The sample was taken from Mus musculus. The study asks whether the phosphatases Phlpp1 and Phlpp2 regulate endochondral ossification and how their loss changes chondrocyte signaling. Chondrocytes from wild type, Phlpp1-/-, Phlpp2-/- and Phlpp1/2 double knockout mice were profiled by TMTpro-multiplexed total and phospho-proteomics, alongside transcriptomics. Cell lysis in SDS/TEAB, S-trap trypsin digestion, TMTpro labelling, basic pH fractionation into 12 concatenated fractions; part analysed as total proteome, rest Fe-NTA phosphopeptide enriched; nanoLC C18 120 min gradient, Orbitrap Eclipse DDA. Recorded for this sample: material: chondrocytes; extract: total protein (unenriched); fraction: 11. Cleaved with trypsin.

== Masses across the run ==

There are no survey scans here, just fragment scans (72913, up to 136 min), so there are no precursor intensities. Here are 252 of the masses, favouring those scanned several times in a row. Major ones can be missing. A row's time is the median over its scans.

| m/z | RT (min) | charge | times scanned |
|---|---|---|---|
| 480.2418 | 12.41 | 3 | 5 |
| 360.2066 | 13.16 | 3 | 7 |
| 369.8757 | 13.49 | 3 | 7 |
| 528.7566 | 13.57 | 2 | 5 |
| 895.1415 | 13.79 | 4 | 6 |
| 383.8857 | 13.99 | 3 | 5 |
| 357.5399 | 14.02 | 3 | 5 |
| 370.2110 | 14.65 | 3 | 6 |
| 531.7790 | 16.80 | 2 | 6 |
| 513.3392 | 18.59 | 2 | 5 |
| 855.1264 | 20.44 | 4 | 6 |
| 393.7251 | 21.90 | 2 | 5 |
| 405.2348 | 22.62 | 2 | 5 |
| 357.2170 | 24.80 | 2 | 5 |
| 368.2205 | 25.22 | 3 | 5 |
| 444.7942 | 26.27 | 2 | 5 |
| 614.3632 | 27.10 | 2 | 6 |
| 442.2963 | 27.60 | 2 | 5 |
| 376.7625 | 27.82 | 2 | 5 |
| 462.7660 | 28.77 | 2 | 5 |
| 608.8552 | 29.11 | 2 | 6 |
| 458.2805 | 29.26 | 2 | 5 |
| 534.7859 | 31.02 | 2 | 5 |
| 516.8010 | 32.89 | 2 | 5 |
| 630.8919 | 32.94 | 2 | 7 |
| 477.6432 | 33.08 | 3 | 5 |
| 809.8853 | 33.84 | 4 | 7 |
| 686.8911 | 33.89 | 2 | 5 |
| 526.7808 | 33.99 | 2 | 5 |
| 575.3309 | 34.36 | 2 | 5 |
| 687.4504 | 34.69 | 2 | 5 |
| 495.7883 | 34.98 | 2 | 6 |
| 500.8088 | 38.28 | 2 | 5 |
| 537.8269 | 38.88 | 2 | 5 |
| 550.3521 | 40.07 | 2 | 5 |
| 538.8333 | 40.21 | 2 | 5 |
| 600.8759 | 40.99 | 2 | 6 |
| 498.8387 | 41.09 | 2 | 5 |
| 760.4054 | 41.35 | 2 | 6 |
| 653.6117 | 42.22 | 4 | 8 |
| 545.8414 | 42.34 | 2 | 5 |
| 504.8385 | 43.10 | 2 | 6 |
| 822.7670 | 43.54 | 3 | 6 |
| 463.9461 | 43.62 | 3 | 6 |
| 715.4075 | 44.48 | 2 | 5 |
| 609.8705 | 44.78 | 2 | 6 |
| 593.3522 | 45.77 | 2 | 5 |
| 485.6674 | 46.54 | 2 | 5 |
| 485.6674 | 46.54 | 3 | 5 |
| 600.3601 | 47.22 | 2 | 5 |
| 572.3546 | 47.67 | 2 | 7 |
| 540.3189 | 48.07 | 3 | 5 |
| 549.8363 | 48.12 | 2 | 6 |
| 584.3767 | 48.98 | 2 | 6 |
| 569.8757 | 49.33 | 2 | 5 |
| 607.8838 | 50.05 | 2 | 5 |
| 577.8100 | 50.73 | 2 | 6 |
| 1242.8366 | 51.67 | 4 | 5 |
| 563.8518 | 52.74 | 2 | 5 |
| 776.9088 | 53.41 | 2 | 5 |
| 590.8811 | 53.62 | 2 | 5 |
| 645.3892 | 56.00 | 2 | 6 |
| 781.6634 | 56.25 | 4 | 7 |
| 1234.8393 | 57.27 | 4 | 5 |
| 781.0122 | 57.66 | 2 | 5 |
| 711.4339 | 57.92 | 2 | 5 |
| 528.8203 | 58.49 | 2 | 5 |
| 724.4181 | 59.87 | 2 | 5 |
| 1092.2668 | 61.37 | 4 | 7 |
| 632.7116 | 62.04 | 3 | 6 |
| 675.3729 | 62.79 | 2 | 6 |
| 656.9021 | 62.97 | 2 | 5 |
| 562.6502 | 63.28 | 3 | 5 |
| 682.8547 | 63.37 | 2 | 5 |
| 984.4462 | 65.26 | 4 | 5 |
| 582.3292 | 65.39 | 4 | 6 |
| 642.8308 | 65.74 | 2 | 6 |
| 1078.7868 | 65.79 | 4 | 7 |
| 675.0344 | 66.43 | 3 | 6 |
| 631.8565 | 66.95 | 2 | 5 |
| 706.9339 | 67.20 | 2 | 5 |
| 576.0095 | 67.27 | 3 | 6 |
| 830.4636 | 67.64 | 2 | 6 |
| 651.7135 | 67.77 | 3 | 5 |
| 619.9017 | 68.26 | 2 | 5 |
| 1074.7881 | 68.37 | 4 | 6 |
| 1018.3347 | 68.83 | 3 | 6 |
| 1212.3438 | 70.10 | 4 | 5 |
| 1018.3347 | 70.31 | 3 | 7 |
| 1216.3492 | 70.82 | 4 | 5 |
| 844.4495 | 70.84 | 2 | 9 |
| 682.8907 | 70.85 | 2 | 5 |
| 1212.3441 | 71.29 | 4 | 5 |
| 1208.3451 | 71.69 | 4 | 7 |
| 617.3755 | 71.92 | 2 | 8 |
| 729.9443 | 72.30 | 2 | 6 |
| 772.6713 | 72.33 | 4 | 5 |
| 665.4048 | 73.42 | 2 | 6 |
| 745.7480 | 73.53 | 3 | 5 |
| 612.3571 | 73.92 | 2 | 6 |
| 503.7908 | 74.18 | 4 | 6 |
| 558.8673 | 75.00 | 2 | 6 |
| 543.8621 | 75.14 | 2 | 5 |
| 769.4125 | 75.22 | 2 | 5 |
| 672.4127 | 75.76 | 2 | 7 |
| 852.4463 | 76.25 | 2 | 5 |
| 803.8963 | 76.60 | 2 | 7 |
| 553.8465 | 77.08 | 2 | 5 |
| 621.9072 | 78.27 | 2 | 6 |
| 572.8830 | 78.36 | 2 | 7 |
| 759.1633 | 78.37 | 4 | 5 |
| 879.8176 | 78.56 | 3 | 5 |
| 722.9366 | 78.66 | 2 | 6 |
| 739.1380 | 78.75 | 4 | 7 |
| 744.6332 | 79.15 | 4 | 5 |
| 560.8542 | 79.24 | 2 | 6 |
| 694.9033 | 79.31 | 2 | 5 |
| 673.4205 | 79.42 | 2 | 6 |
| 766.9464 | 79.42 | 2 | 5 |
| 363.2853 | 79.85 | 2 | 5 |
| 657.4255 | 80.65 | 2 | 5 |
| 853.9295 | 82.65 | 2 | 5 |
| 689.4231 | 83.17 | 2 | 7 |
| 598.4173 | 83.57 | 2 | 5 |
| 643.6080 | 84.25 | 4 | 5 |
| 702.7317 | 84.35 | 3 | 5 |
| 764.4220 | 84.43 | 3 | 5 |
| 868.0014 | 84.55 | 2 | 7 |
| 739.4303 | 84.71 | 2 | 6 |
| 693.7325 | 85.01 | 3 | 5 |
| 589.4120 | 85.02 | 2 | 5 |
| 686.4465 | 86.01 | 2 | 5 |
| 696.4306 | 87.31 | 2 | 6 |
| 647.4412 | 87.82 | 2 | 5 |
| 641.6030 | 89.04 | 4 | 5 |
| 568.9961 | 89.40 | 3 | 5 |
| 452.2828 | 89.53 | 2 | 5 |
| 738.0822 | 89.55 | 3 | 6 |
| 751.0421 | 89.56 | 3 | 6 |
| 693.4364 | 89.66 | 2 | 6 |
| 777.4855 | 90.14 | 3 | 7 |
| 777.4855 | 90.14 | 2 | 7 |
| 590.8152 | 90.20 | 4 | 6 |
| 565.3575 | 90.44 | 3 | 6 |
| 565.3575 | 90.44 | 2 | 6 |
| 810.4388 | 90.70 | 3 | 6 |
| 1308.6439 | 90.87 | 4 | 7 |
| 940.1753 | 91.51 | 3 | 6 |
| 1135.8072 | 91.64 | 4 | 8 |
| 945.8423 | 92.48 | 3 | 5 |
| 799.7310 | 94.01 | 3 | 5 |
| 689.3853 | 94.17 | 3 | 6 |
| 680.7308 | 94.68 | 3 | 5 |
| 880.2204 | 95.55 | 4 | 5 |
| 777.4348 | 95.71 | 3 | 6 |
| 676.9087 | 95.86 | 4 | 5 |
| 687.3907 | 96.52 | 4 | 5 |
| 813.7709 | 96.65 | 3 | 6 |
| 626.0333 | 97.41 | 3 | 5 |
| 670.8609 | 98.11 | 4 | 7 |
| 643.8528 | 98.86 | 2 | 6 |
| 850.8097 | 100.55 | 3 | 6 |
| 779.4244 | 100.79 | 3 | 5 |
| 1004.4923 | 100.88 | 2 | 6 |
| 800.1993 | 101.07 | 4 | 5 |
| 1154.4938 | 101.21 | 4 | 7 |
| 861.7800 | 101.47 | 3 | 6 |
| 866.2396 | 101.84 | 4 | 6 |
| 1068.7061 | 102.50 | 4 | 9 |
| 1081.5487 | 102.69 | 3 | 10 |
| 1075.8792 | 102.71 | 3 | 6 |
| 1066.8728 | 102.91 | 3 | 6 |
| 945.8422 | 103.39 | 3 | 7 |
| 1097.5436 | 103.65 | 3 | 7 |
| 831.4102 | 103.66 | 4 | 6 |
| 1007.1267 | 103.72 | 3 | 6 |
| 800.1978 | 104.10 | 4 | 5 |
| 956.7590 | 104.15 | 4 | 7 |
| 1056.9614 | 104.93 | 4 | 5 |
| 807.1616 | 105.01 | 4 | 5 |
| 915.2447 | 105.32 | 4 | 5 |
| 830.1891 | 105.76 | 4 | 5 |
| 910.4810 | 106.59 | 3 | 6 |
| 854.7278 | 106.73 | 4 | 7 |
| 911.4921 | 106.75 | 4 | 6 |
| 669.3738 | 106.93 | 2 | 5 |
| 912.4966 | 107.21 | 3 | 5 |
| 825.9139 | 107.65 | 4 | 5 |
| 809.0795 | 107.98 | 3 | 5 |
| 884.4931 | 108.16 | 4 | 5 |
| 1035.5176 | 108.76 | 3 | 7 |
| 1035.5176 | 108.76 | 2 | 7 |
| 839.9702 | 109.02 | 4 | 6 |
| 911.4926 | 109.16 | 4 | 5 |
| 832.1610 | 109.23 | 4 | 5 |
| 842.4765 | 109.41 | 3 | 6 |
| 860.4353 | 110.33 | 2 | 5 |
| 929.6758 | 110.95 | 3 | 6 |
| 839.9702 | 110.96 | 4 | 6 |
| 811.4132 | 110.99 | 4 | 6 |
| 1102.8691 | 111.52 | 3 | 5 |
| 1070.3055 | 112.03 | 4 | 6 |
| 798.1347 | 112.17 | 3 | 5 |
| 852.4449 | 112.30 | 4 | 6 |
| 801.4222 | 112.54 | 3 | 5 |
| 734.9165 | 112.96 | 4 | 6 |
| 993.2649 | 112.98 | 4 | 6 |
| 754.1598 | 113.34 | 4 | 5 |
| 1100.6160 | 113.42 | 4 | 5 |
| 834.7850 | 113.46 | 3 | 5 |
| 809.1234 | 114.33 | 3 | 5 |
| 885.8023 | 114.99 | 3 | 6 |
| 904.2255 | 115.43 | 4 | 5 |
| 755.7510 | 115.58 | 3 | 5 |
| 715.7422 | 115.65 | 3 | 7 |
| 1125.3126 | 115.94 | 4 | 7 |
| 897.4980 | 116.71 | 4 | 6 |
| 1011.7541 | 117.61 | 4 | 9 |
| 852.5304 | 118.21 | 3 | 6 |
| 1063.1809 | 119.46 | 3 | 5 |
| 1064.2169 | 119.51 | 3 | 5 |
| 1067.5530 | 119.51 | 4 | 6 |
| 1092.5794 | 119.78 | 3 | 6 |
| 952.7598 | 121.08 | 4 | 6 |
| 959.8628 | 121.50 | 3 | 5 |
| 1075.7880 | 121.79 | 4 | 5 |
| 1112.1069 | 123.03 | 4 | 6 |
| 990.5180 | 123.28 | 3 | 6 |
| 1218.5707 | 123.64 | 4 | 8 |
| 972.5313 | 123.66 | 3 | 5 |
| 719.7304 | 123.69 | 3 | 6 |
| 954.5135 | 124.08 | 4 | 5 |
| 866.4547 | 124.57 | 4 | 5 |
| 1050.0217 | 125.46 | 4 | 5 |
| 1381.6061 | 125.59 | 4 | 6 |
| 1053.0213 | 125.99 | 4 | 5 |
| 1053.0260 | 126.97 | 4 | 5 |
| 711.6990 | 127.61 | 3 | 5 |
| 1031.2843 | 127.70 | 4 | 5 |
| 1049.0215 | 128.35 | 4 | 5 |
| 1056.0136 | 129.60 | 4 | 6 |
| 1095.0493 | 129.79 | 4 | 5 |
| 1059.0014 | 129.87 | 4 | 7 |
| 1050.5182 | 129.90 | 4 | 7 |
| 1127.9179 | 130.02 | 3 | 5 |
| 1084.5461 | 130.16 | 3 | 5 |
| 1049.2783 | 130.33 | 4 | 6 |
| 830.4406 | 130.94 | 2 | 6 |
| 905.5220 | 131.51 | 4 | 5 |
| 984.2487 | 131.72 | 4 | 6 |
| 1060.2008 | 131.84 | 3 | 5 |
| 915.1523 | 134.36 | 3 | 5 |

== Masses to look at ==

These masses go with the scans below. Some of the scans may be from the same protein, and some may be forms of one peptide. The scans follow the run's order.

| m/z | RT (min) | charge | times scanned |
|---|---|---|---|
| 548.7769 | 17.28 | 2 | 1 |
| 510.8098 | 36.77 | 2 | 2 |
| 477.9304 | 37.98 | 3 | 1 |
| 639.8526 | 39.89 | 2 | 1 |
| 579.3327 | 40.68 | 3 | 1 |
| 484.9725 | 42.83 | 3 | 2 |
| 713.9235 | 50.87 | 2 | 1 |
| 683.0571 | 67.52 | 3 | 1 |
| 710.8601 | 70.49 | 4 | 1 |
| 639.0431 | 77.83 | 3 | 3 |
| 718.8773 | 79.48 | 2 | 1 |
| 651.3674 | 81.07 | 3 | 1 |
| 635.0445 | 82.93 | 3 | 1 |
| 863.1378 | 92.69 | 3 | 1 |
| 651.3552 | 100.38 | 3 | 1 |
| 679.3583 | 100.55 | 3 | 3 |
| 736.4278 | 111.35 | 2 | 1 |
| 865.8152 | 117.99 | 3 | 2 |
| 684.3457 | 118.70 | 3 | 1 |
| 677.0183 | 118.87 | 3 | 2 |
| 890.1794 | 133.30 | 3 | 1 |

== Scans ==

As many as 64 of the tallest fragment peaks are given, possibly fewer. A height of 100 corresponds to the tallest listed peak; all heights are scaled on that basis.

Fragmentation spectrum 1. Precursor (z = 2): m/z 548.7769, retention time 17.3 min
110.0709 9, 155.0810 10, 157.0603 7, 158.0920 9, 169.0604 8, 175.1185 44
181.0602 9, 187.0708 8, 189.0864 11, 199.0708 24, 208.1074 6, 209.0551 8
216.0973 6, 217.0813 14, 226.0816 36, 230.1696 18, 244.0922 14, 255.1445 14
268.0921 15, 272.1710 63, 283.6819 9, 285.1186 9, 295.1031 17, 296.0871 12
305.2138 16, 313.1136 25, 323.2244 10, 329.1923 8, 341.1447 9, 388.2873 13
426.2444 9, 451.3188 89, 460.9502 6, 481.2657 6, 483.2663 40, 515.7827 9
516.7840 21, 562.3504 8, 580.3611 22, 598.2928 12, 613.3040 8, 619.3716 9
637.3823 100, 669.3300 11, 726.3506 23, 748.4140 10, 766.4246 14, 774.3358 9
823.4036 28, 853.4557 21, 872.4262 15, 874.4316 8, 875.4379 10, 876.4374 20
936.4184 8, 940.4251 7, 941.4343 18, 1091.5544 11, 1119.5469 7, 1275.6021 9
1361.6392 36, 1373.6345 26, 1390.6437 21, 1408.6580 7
Peptide: (+42.01)-M(+15.99)EVPVGPGPR
Conf.: likely, 65%
Marked peaks:
175.1185  y(1)
272.1710  y(2)
329.1923  y(3)
426.2444  y(4)
483.2663  y(5)
158.0920  y(1)-NH3
255.1445  y(2)-NH3

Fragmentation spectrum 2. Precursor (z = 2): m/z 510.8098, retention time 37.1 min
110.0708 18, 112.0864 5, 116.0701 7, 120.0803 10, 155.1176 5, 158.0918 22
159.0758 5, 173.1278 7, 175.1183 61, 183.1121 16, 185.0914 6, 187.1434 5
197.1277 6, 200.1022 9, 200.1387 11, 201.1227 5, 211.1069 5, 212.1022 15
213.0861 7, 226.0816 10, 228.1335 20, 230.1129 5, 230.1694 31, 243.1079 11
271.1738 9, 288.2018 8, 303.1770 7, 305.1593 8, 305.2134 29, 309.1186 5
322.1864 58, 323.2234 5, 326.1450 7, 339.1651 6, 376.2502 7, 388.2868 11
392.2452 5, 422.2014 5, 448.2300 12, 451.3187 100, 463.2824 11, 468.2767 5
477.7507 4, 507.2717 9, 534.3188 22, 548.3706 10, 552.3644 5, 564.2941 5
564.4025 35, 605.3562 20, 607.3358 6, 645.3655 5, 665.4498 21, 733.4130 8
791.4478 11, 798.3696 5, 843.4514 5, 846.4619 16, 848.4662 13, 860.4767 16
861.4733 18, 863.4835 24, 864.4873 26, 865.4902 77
Peptide: (+304.21)-ASAAQLR
Conf.: near certain, 99%
Marked peaks:
175.1183  y(1)
288.2018  y(2)
645.3655  y(6)
376.2502  b(1)
463.2824  b(2)
534.3188  b(3)
605.3562  b(4)
733.4130  b(5)
158.0918  y(1)-NH3
271.1738  y(2)-NH3
112.0864  imm. R-NH3
305.2134  intact tag

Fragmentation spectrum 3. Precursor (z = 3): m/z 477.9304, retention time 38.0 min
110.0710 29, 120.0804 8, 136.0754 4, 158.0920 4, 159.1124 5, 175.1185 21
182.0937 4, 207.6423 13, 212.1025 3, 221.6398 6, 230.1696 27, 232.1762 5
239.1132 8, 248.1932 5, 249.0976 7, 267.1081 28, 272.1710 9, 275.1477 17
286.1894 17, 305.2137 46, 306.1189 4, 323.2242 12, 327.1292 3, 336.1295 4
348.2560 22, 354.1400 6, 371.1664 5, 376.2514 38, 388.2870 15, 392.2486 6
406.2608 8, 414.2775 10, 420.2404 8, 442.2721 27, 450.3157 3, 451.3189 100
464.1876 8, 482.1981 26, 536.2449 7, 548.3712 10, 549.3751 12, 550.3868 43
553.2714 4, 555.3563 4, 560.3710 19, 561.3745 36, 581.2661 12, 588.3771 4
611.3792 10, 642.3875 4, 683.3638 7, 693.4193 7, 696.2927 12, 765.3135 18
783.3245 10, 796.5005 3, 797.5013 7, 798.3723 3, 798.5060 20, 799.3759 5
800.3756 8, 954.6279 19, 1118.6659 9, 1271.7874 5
Peptide: HESQVDSVVK(+304.21)
Conf.: near certain, 99%
Marked peaks:
451.3189  y(1)
550.3868  y(2)
267.1081  b(2)
354.1400  b(3)
482.1981  b(4)
581.2661  b(5)
696.2927  b(6)
783.3245  b(7)
249.0976  b(2)-H2O
336.1295  b(3)-H2O
464.1876  b(4)-H2O
765.3135  b(7)-H2O
239.1132  a(2)
553.2714  a(5)
110.0710  imm. H
305.2137  intact tag

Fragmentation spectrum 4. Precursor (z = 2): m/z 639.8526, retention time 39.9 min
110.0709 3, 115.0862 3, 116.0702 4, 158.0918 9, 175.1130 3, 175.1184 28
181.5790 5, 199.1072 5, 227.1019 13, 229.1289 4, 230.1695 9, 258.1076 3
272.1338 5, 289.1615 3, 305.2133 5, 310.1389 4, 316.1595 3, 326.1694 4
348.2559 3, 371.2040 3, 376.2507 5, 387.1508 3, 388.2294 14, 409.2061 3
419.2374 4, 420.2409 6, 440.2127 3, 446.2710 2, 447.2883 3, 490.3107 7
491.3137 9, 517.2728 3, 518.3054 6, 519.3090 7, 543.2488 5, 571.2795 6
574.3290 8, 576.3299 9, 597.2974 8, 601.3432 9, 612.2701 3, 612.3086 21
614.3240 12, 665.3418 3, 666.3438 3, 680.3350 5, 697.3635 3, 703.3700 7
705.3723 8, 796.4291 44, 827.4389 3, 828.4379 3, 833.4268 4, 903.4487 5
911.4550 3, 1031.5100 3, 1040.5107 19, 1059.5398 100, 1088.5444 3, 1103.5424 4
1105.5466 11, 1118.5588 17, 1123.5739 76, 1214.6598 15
Peptide: (+304.21)-AAEEQLSAR
Conf.: near certain, 99%
Marked peaks:
175.1184  y(1)
446.2710  y(4)
574.3290  y(5)
703.3700  y(6)
903.4487  y(8)
376.2507  b(1)
447.2883  b(2)
576.3299  b(3)
705.3723  b(4)
833.4268  b(5)
158.0918  y(1)-NH3
229.1289  y(2)-NH3
316.1595  y(3)-NH3
348.2559  a(1)
305.2133  intact tag
Probable co-eluting peptide: (+304.21)-DVM(+15.99)PEVNR [z=2] - y(2) 289.1615, y(3) 388.2294, y(4) 517.2728, b(2) 519.3090, y(5) 614.3240, b(3) 666.3438, b(7) 1105.5466

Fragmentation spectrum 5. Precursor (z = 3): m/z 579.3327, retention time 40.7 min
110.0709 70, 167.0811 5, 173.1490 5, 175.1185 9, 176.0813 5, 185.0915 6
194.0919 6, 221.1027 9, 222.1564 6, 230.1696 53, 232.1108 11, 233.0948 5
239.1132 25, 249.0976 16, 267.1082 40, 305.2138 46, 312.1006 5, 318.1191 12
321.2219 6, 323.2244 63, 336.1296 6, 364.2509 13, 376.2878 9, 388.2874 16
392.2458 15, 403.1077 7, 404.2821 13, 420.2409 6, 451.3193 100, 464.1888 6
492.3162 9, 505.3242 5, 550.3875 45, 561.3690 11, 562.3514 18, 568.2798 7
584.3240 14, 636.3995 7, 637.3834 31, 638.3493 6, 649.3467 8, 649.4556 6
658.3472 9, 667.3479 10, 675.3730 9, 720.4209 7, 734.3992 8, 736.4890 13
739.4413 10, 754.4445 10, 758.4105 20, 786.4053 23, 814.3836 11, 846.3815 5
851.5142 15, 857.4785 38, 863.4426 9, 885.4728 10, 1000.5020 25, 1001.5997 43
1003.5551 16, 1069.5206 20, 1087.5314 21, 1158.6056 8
Against scan 3, the neutral mass is about 304.21 Da heavier. Shared peaks include scan 3's y(1) and y(2). Moved by the same mass: scan 3's b(3) to 658.3472, b(4) to 786.4053, b(5) to 885.4728, b(6) to 1000.5020, b(7) to 1087.5314.
Peptide: (+304.21)-HESQVDSVVK(+304.21)
Conf.: near certain, 99%
Marked peaks:
451.3193  y(1)
550.3875  y(2)
649.4556  y(3)
736.4890  y(4)
851.5142  y(5)
658.3472  b(3)
786.4053  b(4)
885.4728  b(5)
1000.5020  b(6)
1087.5314  b(7)
1069.5206  b(7)-H2O
758.4105  a(4)
857.4785  a(5)
110.0709  imm. H
305.2138  intact tag

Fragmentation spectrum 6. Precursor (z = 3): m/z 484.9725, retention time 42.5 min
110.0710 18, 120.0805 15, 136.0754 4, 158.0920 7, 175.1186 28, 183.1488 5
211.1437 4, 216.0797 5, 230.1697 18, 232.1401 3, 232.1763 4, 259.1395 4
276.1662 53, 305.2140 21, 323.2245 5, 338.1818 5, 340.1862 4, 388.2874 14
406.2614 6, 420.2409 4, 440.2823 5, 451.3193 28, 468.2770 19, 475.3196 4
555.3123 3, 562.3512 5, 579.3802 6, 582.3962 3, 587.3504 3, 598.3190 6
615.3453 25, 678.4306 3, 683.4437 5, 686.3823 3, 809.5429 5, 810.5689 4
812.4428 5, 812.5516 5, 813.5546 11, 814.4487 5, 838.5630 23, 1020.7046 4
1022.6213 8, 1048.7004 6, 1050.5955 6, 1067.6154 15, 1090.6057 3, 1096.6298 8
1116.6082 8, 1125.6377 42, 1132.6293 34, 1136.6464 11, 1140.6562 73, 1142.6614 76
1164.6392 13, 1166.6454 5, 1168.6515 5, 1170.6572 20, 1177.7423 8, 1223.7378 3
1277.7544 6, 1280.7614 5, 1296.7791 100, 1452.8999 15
Peptide: (+304.21)-TK(+304.21)PLETR
Conf.: near certain, 99%
Marked peaks:
175.1186  y(1)
276.1662  y(2)
615.3453  y(5)
406.2614  b(1)
838.5630  b(2)
1048.7004  b(4)
1177.7423  b(5)
158.0920  y(1)-NH3
259.1395  y(2)-NH3
598.3190  y(5)-NH3
810.5689  a(2)
1020.7046  a(4)
1452.8999  precursor
305.2140  intact tag

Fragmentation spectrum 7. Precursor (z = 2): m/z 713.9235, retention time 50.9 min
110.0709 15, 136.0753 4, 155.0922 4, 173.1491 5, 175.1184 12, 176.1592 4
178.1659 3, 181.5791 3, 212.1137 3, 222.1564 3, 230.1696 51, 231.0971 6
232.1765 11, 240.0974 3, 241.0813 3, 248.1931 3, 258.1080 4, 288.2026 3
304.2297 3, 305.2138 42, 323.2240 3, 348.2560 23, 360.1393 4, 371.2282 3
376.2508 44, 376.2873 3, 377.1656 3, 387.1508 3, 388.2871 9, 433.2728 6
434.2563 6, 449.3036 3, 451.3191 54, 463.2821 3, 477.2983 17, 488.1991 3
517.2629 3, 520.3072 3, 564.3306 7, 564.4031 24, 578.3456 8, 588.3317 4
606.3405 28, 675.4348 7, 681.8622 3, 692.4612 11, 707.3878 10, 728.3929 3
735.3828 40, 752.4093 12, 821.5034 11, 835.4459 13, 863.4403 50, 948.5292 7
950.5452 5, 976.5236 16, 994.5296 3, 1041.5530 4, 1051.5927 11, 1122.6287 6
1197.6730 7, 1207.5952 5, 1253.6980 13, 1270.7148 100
Peptide: (+304.21)-ATEEQLK(+304.21)
Conf.: near certain, 99%
Marked peaks:
451.3191  y(1)
564.4031  y(2)
692.4612  y(3)
821.5034  y(4)
950.5452  y(5)
1051.5927  y(6)
376.2508  b(1)
477.2983  b(2)
606.3405  b(3)
735.3828  b(4)
863.4403  b(5)
976.5236  b(6)
675.4348  y(3)-NH3
588.3317  b(3)-H2O
348.2560  a(1)
449.3036  a(2)
578.3456  a(3)
707.3878  a(4)
835.4459  a(5)
948.5292  a(6)
231.0971  internal TE
240.0974  internal EQ-H2O
258.1080  internal EQ
360.1393  internal TEE
387.1508  internal EEQ
488.1991  internal TEEQ
305.2138  intact tag

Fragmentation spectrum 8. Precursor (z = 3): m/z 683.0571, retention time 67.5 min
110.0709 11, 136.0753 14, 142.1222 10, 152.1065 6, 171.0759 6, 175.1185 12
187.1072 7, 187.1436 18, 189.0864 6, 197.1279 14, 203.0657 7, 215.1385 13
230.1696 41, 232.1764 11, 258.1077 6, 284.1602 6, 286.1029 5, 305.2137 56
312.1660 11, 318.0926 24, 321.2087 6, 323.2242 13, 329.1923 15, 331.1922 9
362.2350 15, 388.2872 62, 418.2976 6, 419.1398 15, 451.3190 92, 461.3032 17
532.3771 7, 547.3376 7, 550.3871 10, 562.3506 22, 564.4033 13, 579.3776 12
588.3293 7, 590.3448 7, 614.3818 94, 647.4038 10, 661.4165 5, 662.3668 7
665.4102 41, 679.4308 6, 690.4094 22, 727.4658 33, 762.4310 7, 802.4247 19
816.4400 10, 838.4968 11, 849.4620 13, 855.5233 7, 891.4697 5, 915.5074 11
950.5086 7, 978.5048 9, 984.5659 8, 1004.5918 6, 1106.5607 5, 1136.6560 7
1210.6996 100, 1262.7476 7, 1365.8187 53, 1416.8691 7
Peptide: LTSDDVK(+304.21)EQIYK(+304.21)
Conf.: near certain, 99%
Marked peaks:
451.3190  y(1)
614.3818  y(2)
727.4658  y(3)
855.5233  y(4)
984.5659  y(5)
1416.8691  y(6)
215.1385  b(2)
838.4968  y(4)-NH3
197.1279  b(2)-H2O
284.1602  b(3)-H2O
187.1436  a(2)
318.0926  internal SDD
419.1398  internal TSDD
647.4038  internal DVK(+304.21)
661.4165  internal VK(+304.21)E
690.4094  internal K(+304.21)EQ
762.4310  internal DDVK(+304.21)
136.0753  imm. Y
305.2137  intact tag

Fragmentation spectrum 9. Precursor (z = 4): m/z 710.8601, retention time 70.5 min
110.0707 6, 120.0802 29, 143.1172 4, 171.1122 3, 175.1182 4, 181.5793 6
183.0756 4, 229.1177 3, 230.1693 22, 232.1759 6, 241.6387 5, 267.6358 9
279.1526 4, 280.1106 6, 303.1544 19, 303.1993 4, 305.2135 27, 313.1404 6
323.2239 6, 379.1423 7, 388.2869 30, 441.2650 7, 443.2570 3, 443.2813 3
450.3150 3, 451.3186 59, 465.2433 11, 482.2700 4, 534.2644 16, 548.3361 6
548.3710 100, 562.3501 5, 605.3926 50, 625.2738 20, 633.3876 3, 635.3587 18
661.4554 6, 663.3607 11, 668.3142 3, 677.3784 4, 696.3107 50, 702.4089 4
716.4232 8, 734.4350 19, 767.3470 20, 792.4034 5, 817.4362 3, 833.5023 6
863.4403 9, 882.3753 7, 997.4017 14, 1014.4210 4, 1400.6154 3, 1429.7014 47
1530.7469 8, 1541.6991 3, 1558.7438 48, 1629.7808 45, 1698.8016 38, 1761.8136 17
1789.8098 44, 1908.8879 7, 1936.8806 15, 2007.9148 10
Peptide: (+304.21)-C(+57.02)C(+57.02)AADDK(+304.21)EAC(+57.02)FAVEGPK(+304.21)
Conf.: near certain, 99%
Marked peaks:
451.3186  y(1)
548.3710  y(2)
605.3926  y(3)
303.1993  y(3) 2+
734.4350  y(4)
833.5023  y(5)
465.2433  b(1)
625.2738  b(2)
696.3107  b(3)
767.3470  b(4)
882.3753  b(5)
997.4017  b(6)
1429.7014  b(7)
1558.7438  b(8)
1629.7808  b(9)
1789.8098  b(10)
1936.8806  b(11)
2007.9148  b(12)
716.4232  y(4)-H2O
668.3142  a(3)
1530.7469  a(8)
1761.8136  a(10)
1908.8879  a(11)
143.1172  internal AV-CO
171.1122  internal AV
229.1177  internal VE
379.1423  internal AC(+57.02)F
548.3361  internal DK(+304.21)
562.3501  internal K(+304.21)E
633.3876  internal K(+304.21)EA
663.3607  internal DDK(+304.21)
677.3784  internal DK(+304.21)E
792.4034  internal DDK(+304.21)E
120.0802  imm. F
305.2135  intact tag

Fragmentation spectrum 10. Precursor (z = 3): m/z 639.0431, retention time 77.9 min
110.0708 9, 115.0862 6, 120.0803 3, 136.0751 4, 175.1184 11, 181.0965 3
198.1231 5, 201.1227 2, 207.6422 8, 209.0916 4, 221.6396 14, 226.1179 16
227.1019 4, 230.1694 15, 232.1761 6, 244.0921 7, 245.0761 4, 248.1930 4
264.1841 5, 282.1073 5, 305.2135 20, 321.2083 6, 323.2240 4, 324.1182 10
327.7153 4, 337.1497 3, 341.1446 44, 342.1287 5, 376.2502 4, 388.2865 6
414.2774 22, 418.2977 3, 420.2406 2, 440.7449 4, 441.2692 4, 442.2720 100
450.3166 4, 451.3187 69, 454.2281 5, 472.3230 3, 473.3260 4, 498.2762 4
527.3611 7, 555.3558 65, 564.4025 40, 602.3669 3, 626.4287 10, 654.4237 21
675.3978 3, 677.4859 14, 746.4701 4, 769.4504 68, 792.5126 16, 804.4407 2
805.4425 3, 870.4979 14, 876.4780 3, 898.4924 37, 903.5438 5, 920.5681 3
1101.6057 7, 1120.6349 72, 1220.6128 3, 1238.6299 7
Peptide: (+304.21)-HLVDEPQN(+0.98)LIK(+304.21)
Conf.: near certain, 99%
Marked peaks:
451.3187  y(1)
564.4025  y(2)
677.4859  y(3)
792.5126  y(4)
920.5681  y(5)
442.2720  b(1)
221.6396  b(1) 2+
555.3558  b(2)
654.4237  b(3)
327.7153  b(3) 2+
769.4504  b(4)
898.4924  b(5)
498.2762  b(6) 2+
1238.6299  b(8)
903.5438  y(5)-NH3
440.7449  b(5)-H2O 2+
1220.6128  b(8)-H2O
414.2774  a(1)
527.3611  a(2)
626.4287  a(3)
870.4979  a(5)
198.1231  internal PQ-CO
209.0916  internal EP-H2O
226.1179  internal PQ
227.1019  internal EP
244.0921  internal QN(+0.98)
245.0761  internal DE
324.1182  internal DEP-H2O
341.1446  internal PQN(+0.98)
342.1287  internal DEP
454.2281  internal PQN(+0.98)L
110.0708  imm. H
305.2135  intact tag

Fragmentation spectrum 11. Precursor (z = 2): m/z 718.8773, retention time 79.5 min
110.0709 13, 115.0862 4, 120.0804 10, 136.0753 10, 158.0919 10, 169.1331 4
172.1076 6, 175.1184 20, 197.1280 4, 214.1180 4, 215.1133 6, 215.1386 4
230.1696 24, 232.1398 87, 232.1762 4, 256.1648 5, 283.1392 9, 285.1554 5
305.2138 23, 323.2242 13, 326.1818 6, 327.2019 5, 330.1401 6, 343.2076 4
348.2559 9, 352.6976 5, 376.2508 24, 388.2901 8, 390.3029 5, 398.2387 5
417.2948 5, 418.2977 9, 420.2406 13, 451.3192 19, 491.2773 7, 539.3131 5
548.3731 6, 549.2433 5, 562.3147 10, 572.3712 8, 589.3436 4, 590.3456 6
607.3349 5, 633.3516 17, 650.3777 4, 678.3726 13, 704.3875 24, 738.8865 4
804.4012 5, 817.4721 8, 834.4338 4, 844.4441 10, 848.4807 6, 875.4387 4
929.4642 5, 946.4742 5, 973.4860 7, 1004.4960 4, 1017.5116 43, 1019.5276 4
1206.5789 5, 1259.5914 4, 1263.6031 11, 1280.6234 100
Peptide: (+304.21)-DAAAALAAMN(+0.98)GR
Conf.: near certain, 99%
Marked peaks:
175.1184  y(1)
232.1398  y(2)
549.2433  y(5)
804.4012  y(8)
875.4387  y(9)
946.4742  y(10)
1017.5116  y(11)
420.2406  b(1)
491.2773  b(2)
562.3147  b(3)
633.3516  b(4)
704.3875  b(5)
817.4721  b(6)
158.0919  y(1)-NH3
215.1133  y(2)-NH3
330.1401  y(3)-NH3
214.1180  internal AAA
256.1648  internal AAL
285.1554  internal AAAA
327.2019  internal AAAL
305.2138  intact tag

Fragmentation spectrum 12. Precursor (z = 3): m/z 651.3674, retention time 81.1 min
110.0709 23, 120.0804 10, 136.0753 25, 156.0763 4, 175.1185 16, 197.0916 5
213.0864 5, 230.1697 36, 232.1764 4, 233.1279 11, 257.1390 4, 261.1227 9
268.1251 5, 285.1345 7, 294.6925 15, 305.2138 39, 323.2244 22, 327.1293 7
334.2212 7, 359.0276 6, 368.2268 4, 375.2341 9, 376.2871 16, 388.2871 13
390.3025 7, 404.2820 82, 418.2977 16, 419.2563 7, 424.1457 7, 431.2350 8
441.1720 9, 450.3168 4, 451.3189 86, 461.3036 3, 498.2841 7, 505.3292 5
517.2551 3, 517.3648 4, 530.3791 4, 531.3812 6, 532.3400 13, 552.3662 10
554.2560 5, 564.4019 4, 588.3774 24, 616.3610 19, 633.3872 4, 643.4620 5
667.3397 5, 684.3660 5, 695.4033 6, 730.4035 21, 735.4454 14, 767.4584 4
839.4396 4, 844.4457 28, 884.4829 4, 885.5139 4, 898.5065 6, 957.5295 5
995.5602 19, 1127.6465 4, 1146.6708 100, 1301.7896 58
Peptide: (+304.21)-VPDNNLPYFHK(+304.21)
Conf.: near certain, 99%
Marked peaks:
451.3189  y(1)
588.3774  y(2)
294.6925  y(2) 2+
735.4454  y(3)
368.2268  y(3) 2+
898.5065  y(4)
995.5602  y(5)
498.2841  y(5) 2+
404.2820  b(1)
616.3610  b(3)
730.4035  b(4)
844.4457  b(5)
957.5295  b(6)
376.2871  a(1)
213.0864  internal PD
233.1279  internal PY-CO
257.1390  internal FH-CO
261.1227  internal PY
285.1345  internal FH
327.1293  internal PDN
441.1720  internal PDNN
554.2560  internal PDNNL
110.0709  imm. H
120.0804  imm. F
136.0753  imm. Y
305.2138  intact tag

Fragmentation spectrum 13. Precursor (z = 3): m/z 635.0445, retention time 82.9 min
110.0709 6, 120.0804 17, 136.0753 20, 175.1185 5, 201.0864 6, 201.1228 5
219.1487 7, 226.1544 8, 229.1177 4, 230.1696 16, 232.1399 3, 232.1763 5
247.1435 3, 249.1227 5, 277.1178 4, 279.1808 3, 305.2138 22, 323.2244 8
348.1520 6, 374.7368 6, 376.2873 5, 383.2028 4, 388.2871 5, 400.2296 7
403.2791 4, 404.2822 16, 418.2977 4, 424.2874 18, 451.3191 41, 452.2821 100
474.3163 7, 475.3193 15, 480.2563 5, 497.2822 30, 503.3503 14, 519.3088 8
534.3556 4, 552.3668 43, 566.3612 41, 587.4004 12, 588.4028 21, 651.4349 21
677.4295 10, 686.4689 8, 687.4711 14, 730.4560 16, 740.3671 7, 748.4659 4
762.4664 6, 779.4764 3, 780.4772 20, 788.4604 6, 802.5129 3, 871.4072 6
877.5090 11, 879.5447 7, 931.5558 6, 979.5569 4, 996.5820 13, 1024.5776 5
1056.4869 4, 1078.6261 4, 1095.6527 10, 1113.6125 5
Peptide: FPK(+304.21)AEFVEVTK(+304.21)
Conf.: near certain, 99%
Marked peaks:
451.3191  y(1)
552.3668  y(2)
651.4349  y(3)
780.4772  y(4)
879.5447  y(5)
677.4295  b(3)
748.4659  b(4)
374.7368  b(4) 2+
877.5090  b(5)
1024.5776  b(6)
534.3556  y(2)-H2O
762.4664  y(4)-H2O
730.4560  b(4)-H2O
996.5820  a(6)
348.1520  internal AEF
120.0804  imm. F
305.2138  intact tag

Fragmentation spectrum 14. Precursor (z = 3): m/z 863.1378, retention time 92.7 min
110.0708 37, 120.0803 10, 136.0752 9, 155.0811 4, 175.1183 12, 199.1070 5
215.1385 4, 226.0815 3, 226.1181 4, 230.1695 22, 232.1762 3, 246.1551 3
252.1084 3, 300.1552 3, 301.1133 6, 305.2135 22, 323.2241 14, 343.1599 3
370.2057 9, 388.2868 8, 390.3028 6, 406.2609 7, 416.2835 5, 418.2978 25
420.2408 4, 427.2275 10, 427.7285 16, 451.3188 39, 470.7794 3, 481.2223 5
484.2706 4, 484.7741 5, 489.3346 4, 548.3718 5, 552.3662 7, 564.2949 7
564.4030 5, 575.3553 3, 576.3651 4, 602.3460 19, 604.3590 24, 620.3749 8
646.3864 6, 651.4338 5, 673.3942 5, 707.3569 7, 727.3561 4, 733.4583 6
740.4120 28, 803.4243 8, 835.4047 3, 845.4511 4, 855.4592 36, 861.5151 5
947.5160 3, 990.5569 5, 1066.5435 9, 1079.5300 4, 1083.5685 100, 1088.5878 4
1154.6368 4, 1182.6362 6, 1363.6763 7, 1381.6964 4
Peptide: (+304.21)-LPSSGEAAATPTMSMTVVTK(+304.21)
Conf.: very likely, 90%
Marked peaks:
451.3188  y(1)
552.3662  y(2)
651.4338  y(3)
418.2978  b(1)
1088.5878  b(9)
390.3028  a(1)
305.2135  intact tag

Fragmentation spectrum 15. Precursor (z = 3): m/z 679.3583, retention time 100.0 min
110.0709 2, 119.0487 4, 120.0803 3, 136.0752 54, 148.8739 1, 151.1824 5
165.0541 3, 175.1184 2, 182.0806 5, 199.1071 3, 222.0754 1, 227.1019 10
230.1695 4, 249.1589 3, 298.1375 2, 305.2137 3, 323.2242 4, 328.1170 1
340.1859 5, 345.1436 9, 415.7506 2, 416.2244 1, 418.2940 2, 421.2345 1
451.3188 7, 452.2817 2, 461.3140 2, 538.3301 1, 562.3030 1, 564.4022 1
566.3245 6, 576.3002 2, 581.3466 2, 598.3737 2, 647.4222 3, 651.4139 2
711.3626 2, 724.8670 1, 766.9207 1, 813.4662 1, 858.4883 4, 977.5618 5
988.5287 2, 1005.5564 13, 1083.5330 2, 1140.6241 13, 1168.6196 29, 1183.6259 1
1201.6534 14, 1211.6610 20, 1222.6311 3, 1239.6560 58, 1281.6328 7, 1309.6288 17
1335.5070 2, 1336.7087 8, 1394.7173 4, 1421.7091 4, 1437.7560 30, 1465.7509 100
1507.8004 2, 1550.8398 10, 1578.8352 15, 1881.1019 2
Peptide: (+304.21)-RHPYFYAPELLYY
Conf.: near certain, 99%
Marked peaks:
182.0806  y(1)
345.1436  y(2)
461.3140  b(1)
598.3737  b(2)
858.4883  b(4)
1005.5564  b(5)
1168.6196  b(6)
1239.6560  b(7)
1336.7087  b(8)
1465.7509  b(9)
1578.8352  b(10)
581.3466  b(2)-NH3
421.2345  b(4)-NH3 2+
988.5287  b(5)-NH3
576.3002  b(6)-NH3 2+
1222.6311  b(7)-NH3
724.8670  b(9)-NH3 2+
977.5618  a(5)
1140.6241  a(6)
1211.6610  a(7)
1437.7560  a(9)
1550.8398  a(10)
199.1071  internal PE-CO
227.1019  internal PE
298.1375  internal APE
340.1859  internal PEL
110.0709  imm. H
120.0803  imm. F
136.0752  imm. Y
305.2137  intact tag

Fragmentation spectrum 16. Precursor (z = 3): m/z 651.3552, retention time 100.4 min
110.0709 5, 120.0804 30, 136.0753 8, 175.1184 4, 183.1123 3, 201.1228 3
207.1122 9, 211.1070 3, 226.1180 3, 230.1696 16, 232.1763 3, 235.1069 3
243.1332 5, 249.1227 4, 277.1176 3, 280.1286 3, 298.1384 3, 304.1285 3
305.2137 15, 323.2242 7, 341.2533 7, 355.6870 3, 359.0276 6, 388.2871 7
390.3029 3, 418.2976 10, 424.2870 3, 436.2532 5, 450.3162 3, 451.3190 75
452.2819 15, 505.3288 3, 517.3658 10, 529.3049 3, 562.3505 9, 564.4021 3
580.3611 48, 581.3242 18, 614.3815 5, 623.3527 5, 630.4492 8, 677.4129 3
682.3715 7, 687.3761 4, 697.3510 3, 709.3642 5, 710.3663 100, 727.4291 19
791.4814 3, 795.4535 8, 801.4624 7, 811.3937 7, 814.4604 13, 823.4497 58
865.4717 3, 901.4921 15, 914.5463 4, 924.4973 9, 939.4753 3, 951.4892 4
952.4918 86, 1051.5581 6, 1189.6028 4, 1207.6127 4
Peptide: (+304.21)-FEELEVSSFEK(+304.21)
Conf.: near certain, 99%
Marked peaks:
451.3190  y(1)
580.3611  y(2)
727.4291  y(3)
814.4604  y(4)
901.4921  y(5)
452.2819  b(1)
581.3242  b(2)
710.3663  b(3)
823.4497  b(4)
952.4918  b(5)
1051.5581  b(6)
562.3505  y(2)-H2O
1207.6127  b(8)-H2O
424.2870  a(1)
682.3715  a(3)
795.4535  a(4)
924.4973  a(5)
207.1122  internal SF-CO
235.1069  internal SF
243.1332  internal EL
249.1227  internal FE-CO
277.1176  internal FE
120.0804  imm. F
305.2137  intact tag

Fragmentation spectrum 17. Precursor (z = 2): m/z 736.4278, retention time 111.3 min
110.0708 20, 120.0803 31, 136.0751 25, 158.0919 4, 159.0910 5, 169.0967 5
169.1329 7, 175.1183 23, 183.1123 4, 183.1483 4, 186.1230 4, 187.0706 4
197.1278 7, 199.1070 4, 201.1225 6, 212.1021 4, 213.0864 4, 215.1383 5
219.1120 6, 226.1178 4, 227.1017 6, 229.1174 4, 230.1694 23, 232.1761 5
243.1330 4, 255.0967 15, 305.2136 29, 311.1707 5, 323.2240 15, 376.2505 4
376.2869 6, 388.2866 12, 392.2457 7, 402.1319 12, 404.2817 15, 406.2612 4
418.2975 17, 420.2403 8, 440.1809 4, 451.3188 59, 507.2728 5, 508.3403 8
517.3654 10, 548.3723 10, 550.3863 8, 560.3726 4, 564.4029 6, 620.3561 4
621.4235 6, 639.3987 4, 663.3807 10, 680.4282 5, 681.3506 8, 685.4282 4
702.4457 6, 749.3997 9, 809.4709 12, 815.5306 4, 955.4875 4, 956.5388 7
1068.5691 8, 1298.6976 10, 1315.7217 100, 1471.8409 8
Peptide: (+304.21)-VLYEFVLER
Conf.: near certain, 99%
Marked peaks:
175.1183  y(1)
663.3807  y(5)
955.4875  y(7)
1068.5691  y(8)
404.2817  b(1)
517.3654  b(2)
680.4282  b(3)
809.4709  b(4)
956.5388  b(5)
158.0919  y(1)-NH3
376.2869  a(1)
1471.8409  precursor
440.1809  internal YEF
120.0803  imm. F
136.0751  imm. Y
305.2136  intact tag

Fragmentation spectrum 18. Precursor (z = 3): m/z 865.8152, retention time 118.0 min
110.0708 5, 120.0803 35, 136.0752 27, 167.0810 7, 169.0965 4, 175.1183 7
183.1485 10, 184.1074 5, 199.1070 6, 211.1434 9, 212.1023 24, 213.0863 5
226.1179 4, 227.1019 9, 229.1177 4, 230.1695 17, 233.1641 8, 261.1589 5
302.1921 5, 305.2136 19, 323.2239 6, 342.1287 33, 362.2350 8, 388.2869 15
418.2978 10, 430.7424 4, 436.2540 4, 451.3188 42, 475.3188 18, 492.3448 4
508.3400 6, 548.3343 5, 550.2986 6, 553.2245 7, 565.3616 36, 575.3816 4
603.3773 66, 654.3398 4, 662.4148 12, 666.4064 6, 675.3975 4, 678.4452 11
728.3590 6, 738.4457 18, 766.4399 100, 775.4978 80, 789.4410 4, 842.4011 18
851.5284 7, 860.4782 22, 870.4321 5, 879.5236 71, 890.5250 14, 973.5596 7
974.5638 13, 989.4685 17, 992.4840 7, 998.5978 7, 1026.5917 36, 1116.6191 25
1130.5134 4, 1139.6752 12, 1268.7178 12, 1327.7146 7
Peptide: (+304.21)-GLQYLFLEPNPEDPLNK(+304.21)
Conf.: near certain, 99%
Marked peaks:
451.3188  y(1)
565.3616  y(2)
678.4452  y(3)
775.4978  y(4)
890.5250  y(5)
1116.6191  y(7)
1327.7146  y(9)
362.2350  b(1)
475.3188  b(2)
603.3773  b(3)
766.4399  b(4)
879.5236  b(5)
1026.5917  b(6)
1139.6752  b(7)
1268.7178  b(8)
548.3343  y(2)-NH3
550.2986  y(7)-NH3 2+
575.3816  a(3)
738.4457  a(4)
851.5284  a(5)
998.5978  a(6)
183.1485  internal PL-CO
184.1074  internal PN-CO
199.1070  internal EP-CO
211.1434  internal PL
212.1023  internal PN
213.0863  internal DP
227.1019  internal EP
233.1641  internal LF-CO
261.1589  internal LF
342.1287  internal PED
553.2245  internal PNPED
120.0803  imm. F
136.0752  imm. Y
305.2136  intact tag

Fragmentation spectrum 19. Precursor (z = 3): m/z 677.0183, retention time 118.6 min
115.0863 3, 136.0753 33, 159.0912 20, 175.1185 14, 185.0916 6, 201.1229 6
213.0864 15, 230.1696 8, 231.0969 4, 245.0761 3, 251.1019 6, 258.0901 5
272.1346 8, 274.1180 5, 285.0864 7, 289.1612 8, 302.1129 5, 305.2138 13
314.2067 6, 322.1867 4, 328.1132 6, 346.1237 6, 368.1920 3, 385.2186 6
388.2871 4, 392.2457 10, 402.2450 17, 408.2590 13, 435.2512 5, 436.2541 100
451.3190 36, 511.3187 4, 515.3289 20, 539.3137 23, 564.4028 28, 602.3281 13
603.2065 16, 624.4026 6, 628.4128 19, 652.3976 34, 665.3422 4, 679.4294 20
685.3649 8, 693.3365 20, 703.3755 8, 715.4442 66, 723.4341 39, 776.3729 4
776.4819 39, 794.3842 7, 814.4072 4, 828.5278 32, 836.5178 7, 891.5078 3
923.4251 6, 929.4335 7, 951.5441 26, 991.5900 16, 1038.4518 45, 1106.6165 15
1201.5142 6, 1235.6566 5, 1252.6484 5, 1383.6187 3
Peptide: (+304.21)-MPC(+57.02)TEDYLSLILNR
Conf.: near certain, 99%
Marked peaks:
175.1185  y(1)
289.1612  y(2)
402.2450  y(3)
515.3289  y(4)
628.4128  y(5)
715.4442  y(6)
828.5278  y(7)
991.5900  y(8)
1106.6165  y(9)
1235.6566  y(10)
436.2541  b(1)
693.3365  b(3)
794.3842  b(4)
923.4251  b(5)
1038.4518  b(6)
1201.5142  b(7)
272.1346  y(2)-NH3
385.2186  y(3)-NH3
776.3729  b(4)-H2O
1383.6187  b(9)-H2O
408.2590  a(1)
665.3422  a(3)
201.1229  internal LS
213.0864  internal TE-H2O
231.0969  internal TE
245.0761  internal ED
258.0901  internal PC(+57.02)
314.2067  internal LSL
328.1132  internal TED-H2O
346.1237  internal TED
603.2065  internal PC(+57.02)TED
136.0753  imm. Y
305.2138  intact tag
Probable co-eluting peptide: (+304.21)-SFLALDWDPDLK(+304.21) [z=3] - y(1) 451.3190, b(2) 539.3137, y(2) 564.4028, b(3) 652.3976, y(3) 679.4294, b(4) 723.4341, y(4) 776.4819, b(5) 836.5178, y(5) 891.5078, b(6) 951.5441, b(8) 1252.6484

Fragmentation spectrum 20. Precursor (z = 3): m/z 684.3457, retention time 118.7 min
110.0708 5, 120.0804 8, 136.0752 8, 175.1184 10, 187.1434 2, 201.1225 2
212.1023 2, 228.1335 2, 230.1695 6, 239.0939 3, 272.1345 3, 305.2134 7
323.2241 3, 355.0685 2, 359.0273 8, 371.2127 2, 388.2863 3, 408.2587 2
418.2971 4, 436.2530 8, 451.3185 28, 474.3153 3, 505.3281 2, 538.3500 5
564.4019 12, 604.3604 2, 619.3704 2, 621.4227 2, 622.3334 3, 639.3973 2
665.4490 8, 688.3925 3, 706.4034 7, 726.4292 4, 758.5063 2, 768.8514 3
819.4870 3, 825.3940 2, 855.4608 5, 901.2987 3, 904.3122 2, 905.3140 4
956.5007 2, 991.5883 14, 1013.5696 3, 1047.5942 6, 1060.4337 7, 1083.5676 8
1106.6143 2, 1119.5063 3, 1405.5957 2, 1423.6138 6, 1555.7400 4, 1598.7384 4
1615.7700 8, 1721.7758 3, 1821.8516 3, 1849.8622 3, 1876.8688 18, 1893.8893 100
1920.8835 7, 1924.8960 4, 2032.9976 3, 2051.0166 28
Peptide: (+304.21)-MPC(+57.02)TEDYLSLILNR + a sodium ion in place of a proton (+21.982 Da) (site open)
Conf.: toss-up, 40%
Marked peaks:
175.1184  y(1)
991.5883  y(8)
1106.6143  y(9)
1615.7700  y(13)
436.2530  b(1)
1060.4337  b(6)
1423.6138  b(9)
272.1345  y(2)-NH3
1598.7384  y(13)-NH3
1405.5957  b(9)-H2O
408.2587  a(1)
2051.0166  precursor
136.0752  imm. Y
305.2134  intact tag

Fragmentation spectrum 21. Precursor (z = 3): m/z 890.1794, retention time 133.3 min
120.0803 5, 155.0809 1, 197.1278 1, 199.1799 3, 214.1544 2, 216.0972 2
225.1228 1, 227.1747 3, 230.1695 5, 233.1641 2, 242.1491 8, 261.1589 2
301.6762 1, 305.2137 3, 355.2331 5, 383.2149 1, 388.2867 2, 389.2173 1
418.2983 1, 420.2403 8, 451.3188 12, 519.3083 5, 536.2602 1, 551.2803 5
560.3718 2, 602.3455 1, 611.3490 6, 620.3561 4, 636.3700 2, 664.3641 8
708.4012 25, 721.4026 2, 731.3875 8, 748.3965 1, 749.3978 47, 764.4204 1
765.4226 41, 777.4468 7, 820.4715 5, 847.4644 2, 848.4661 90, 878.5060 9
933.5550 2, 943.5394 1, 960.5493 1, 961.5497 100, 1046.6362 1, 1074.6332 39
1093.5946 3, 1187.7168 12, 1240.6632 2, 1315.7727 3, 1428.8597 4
Peptide: (+304.21)-DVTEVLILQLFSQIGPC(+57.02)K(+304.21)
Conf.: near certain, 99%
Marked peaks:
451.3188  y(1)
611.3490  y(2)
708.4012  y(3)
765.4226  y(4)
383.2149  y(4) 2+
878.5060  y(5)
1093.5946  y(7)
1240.6632  y(8)
420.2403  b(1)
519.3083  b(2)
620.3561  b(3)
749.3978  b(4)
848.4661  b(5)
961.5497  b(6)
1074.6332  b(7)
1187.7168  b(8)
1315.7727  b(9)
1428.8597  b(10)
748.3965  y(4)-NH3
602.3455  b(3)-H2O
731.3875  b(4)-H2O
943.5394  b(6)-H2O
721.4026  a(4)
820.4715  a(5)
933.5550  a(6)
1046.6362  a(7)
155.0809  internal GP
199.1799  internal LI-CO
214.1544  internal LQ-CO
216.0972  internal SQ
227.1747  internal LI
233.1641  internal LF-CO
242.1491  internal LQ
261.1589  internal LF
355.2331  internal ILQ
389.2173  internal QLF
120.0803  imm. F
305.2137  intact tag

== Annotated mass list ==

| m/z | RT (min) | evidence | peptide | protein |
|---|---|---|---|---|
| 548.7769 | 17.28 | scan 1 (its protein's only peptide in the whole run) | (+42.01)-M(+15.99)EVPVGPGPR (uncertain) | Dennd6b, if the peptide is right (rests on one peptide) |
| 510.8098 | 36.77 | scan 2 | (+304.21)-ASAAQLR | Ube2m |
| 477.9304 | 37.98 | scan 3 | HESQVDSVVK(+304.21) | Reep5 |
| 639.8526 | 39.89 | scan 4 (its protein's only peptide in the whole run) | (+304.21)-AAEEQLSAR | Haus1 (rests on one peptide) |
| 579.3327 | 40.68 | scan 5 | (+304.21)-HESQVDSVVK(+304.21) | Reep5 |
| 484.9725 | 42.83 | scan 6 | (+304.21)-TK(+304.21)PLETR | Kdsr |
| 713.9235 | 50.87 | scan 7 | (+304.21)-ATEEQLK(+304.21) | ALB of Bos taurus (or a close relative), a contaminant |
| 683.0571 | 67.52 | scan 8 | LTSDDVK(+304.21)EQIYK(+304.21) | Rps13 |
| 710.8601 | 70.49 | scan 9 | (+304.21)-C(+57.02)C(+57.02)AADDK(+304.21)EAC(+57.02)FAVEGPK(+304.21) | ALB of Bos taurus, a contaminant |
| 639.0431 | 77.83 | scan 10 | (+304.21)-HLVDEPQN(+0.98)LIK(+304.21) | ALB of Bos taurus, a contaminant |
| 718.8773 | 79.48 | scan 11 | (+304.21)-DAAAALAAMN(+0.98)GR | Tial1 |
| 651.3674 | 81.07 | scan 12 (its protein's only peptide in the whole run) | (+304.21)-VPDNNLPYFHK(+304.21) | Sppl2b (rests on one peptide) |
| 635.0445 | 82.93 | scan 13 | FPK(+304.21)AEFVEVTK(+304.21) | ALB of Bos taurus, a contaminant |
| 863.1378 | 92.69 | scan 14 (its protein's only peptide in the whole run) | (+304.21)-LPSSGEAAATPTMSMTVVTK(+304.21) | Pacs2 (rests on one peptide) |
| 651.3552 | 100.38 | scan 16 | (+304.21)-FEELEVSSFEK(+304.21) | Kdsr |
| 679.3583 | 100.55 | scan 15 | (+304.21)-RHPYFYAPELLYY | ALB of Bos taurus, a contaminant |
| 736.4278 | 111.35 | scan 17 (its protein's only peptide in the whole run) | (+304.21)-VLYEFVLER | Ifrd1 (rests on one peptide) |
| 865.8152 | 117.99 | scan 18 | (+304.21)-GLQYLFLEPNPEDPLNK(+304.21) | Ube2m |
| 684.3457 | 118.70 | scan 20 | (+304.21)-MPC(+57.02)TEDYLSLILNR + a sodium ion in place of a proton (+21.982 Da) (site open) (only a guess) | ALB of Bos taurus, a contaminant, if the peptide is right |
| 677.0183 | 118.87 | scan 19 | (+304.21)-MPC(+57.02)TEDYLSLILNR | ALB of Bos taurus, a contaminant |
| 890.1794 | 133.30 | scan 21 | (+304.21)-DVTEVLILQLFSQIGPC(+57.02)K(+304.21) | Tial1 |

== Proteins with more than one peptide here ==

- Scans 2 and 18: 2 peptides of NEDD8-conjugating enzyme Ubc12 (Ube2m, P61082). These scans cover residues 27-33 and 131-147 of its 183 residues.
- Scans 6 and 16: 2 peptides of 3-ketodihydrosphingosine reductase (Kdsr, Q6GV12). These scans cover residues 130-140 and 230-236 of its 332 residues.
- Scans 7, 9, 10, 13, 15 and 19: 6 peptides of Albumin (ALB, P02769, Bos taurus), a common contaminant. These scans cover residues 168-180, 246-256, 402-412, 469-482, 562-568 and 581-597 of its 607 residues. 1 of the peptides could also come from a close relative. Scan 20 may belong here too.
- Scans 11 and 21: 2 peptides of Nucleolysin TIAR (Tial1, P70318). These scans cover residues 19-36 and 77-88 of its 392 residues.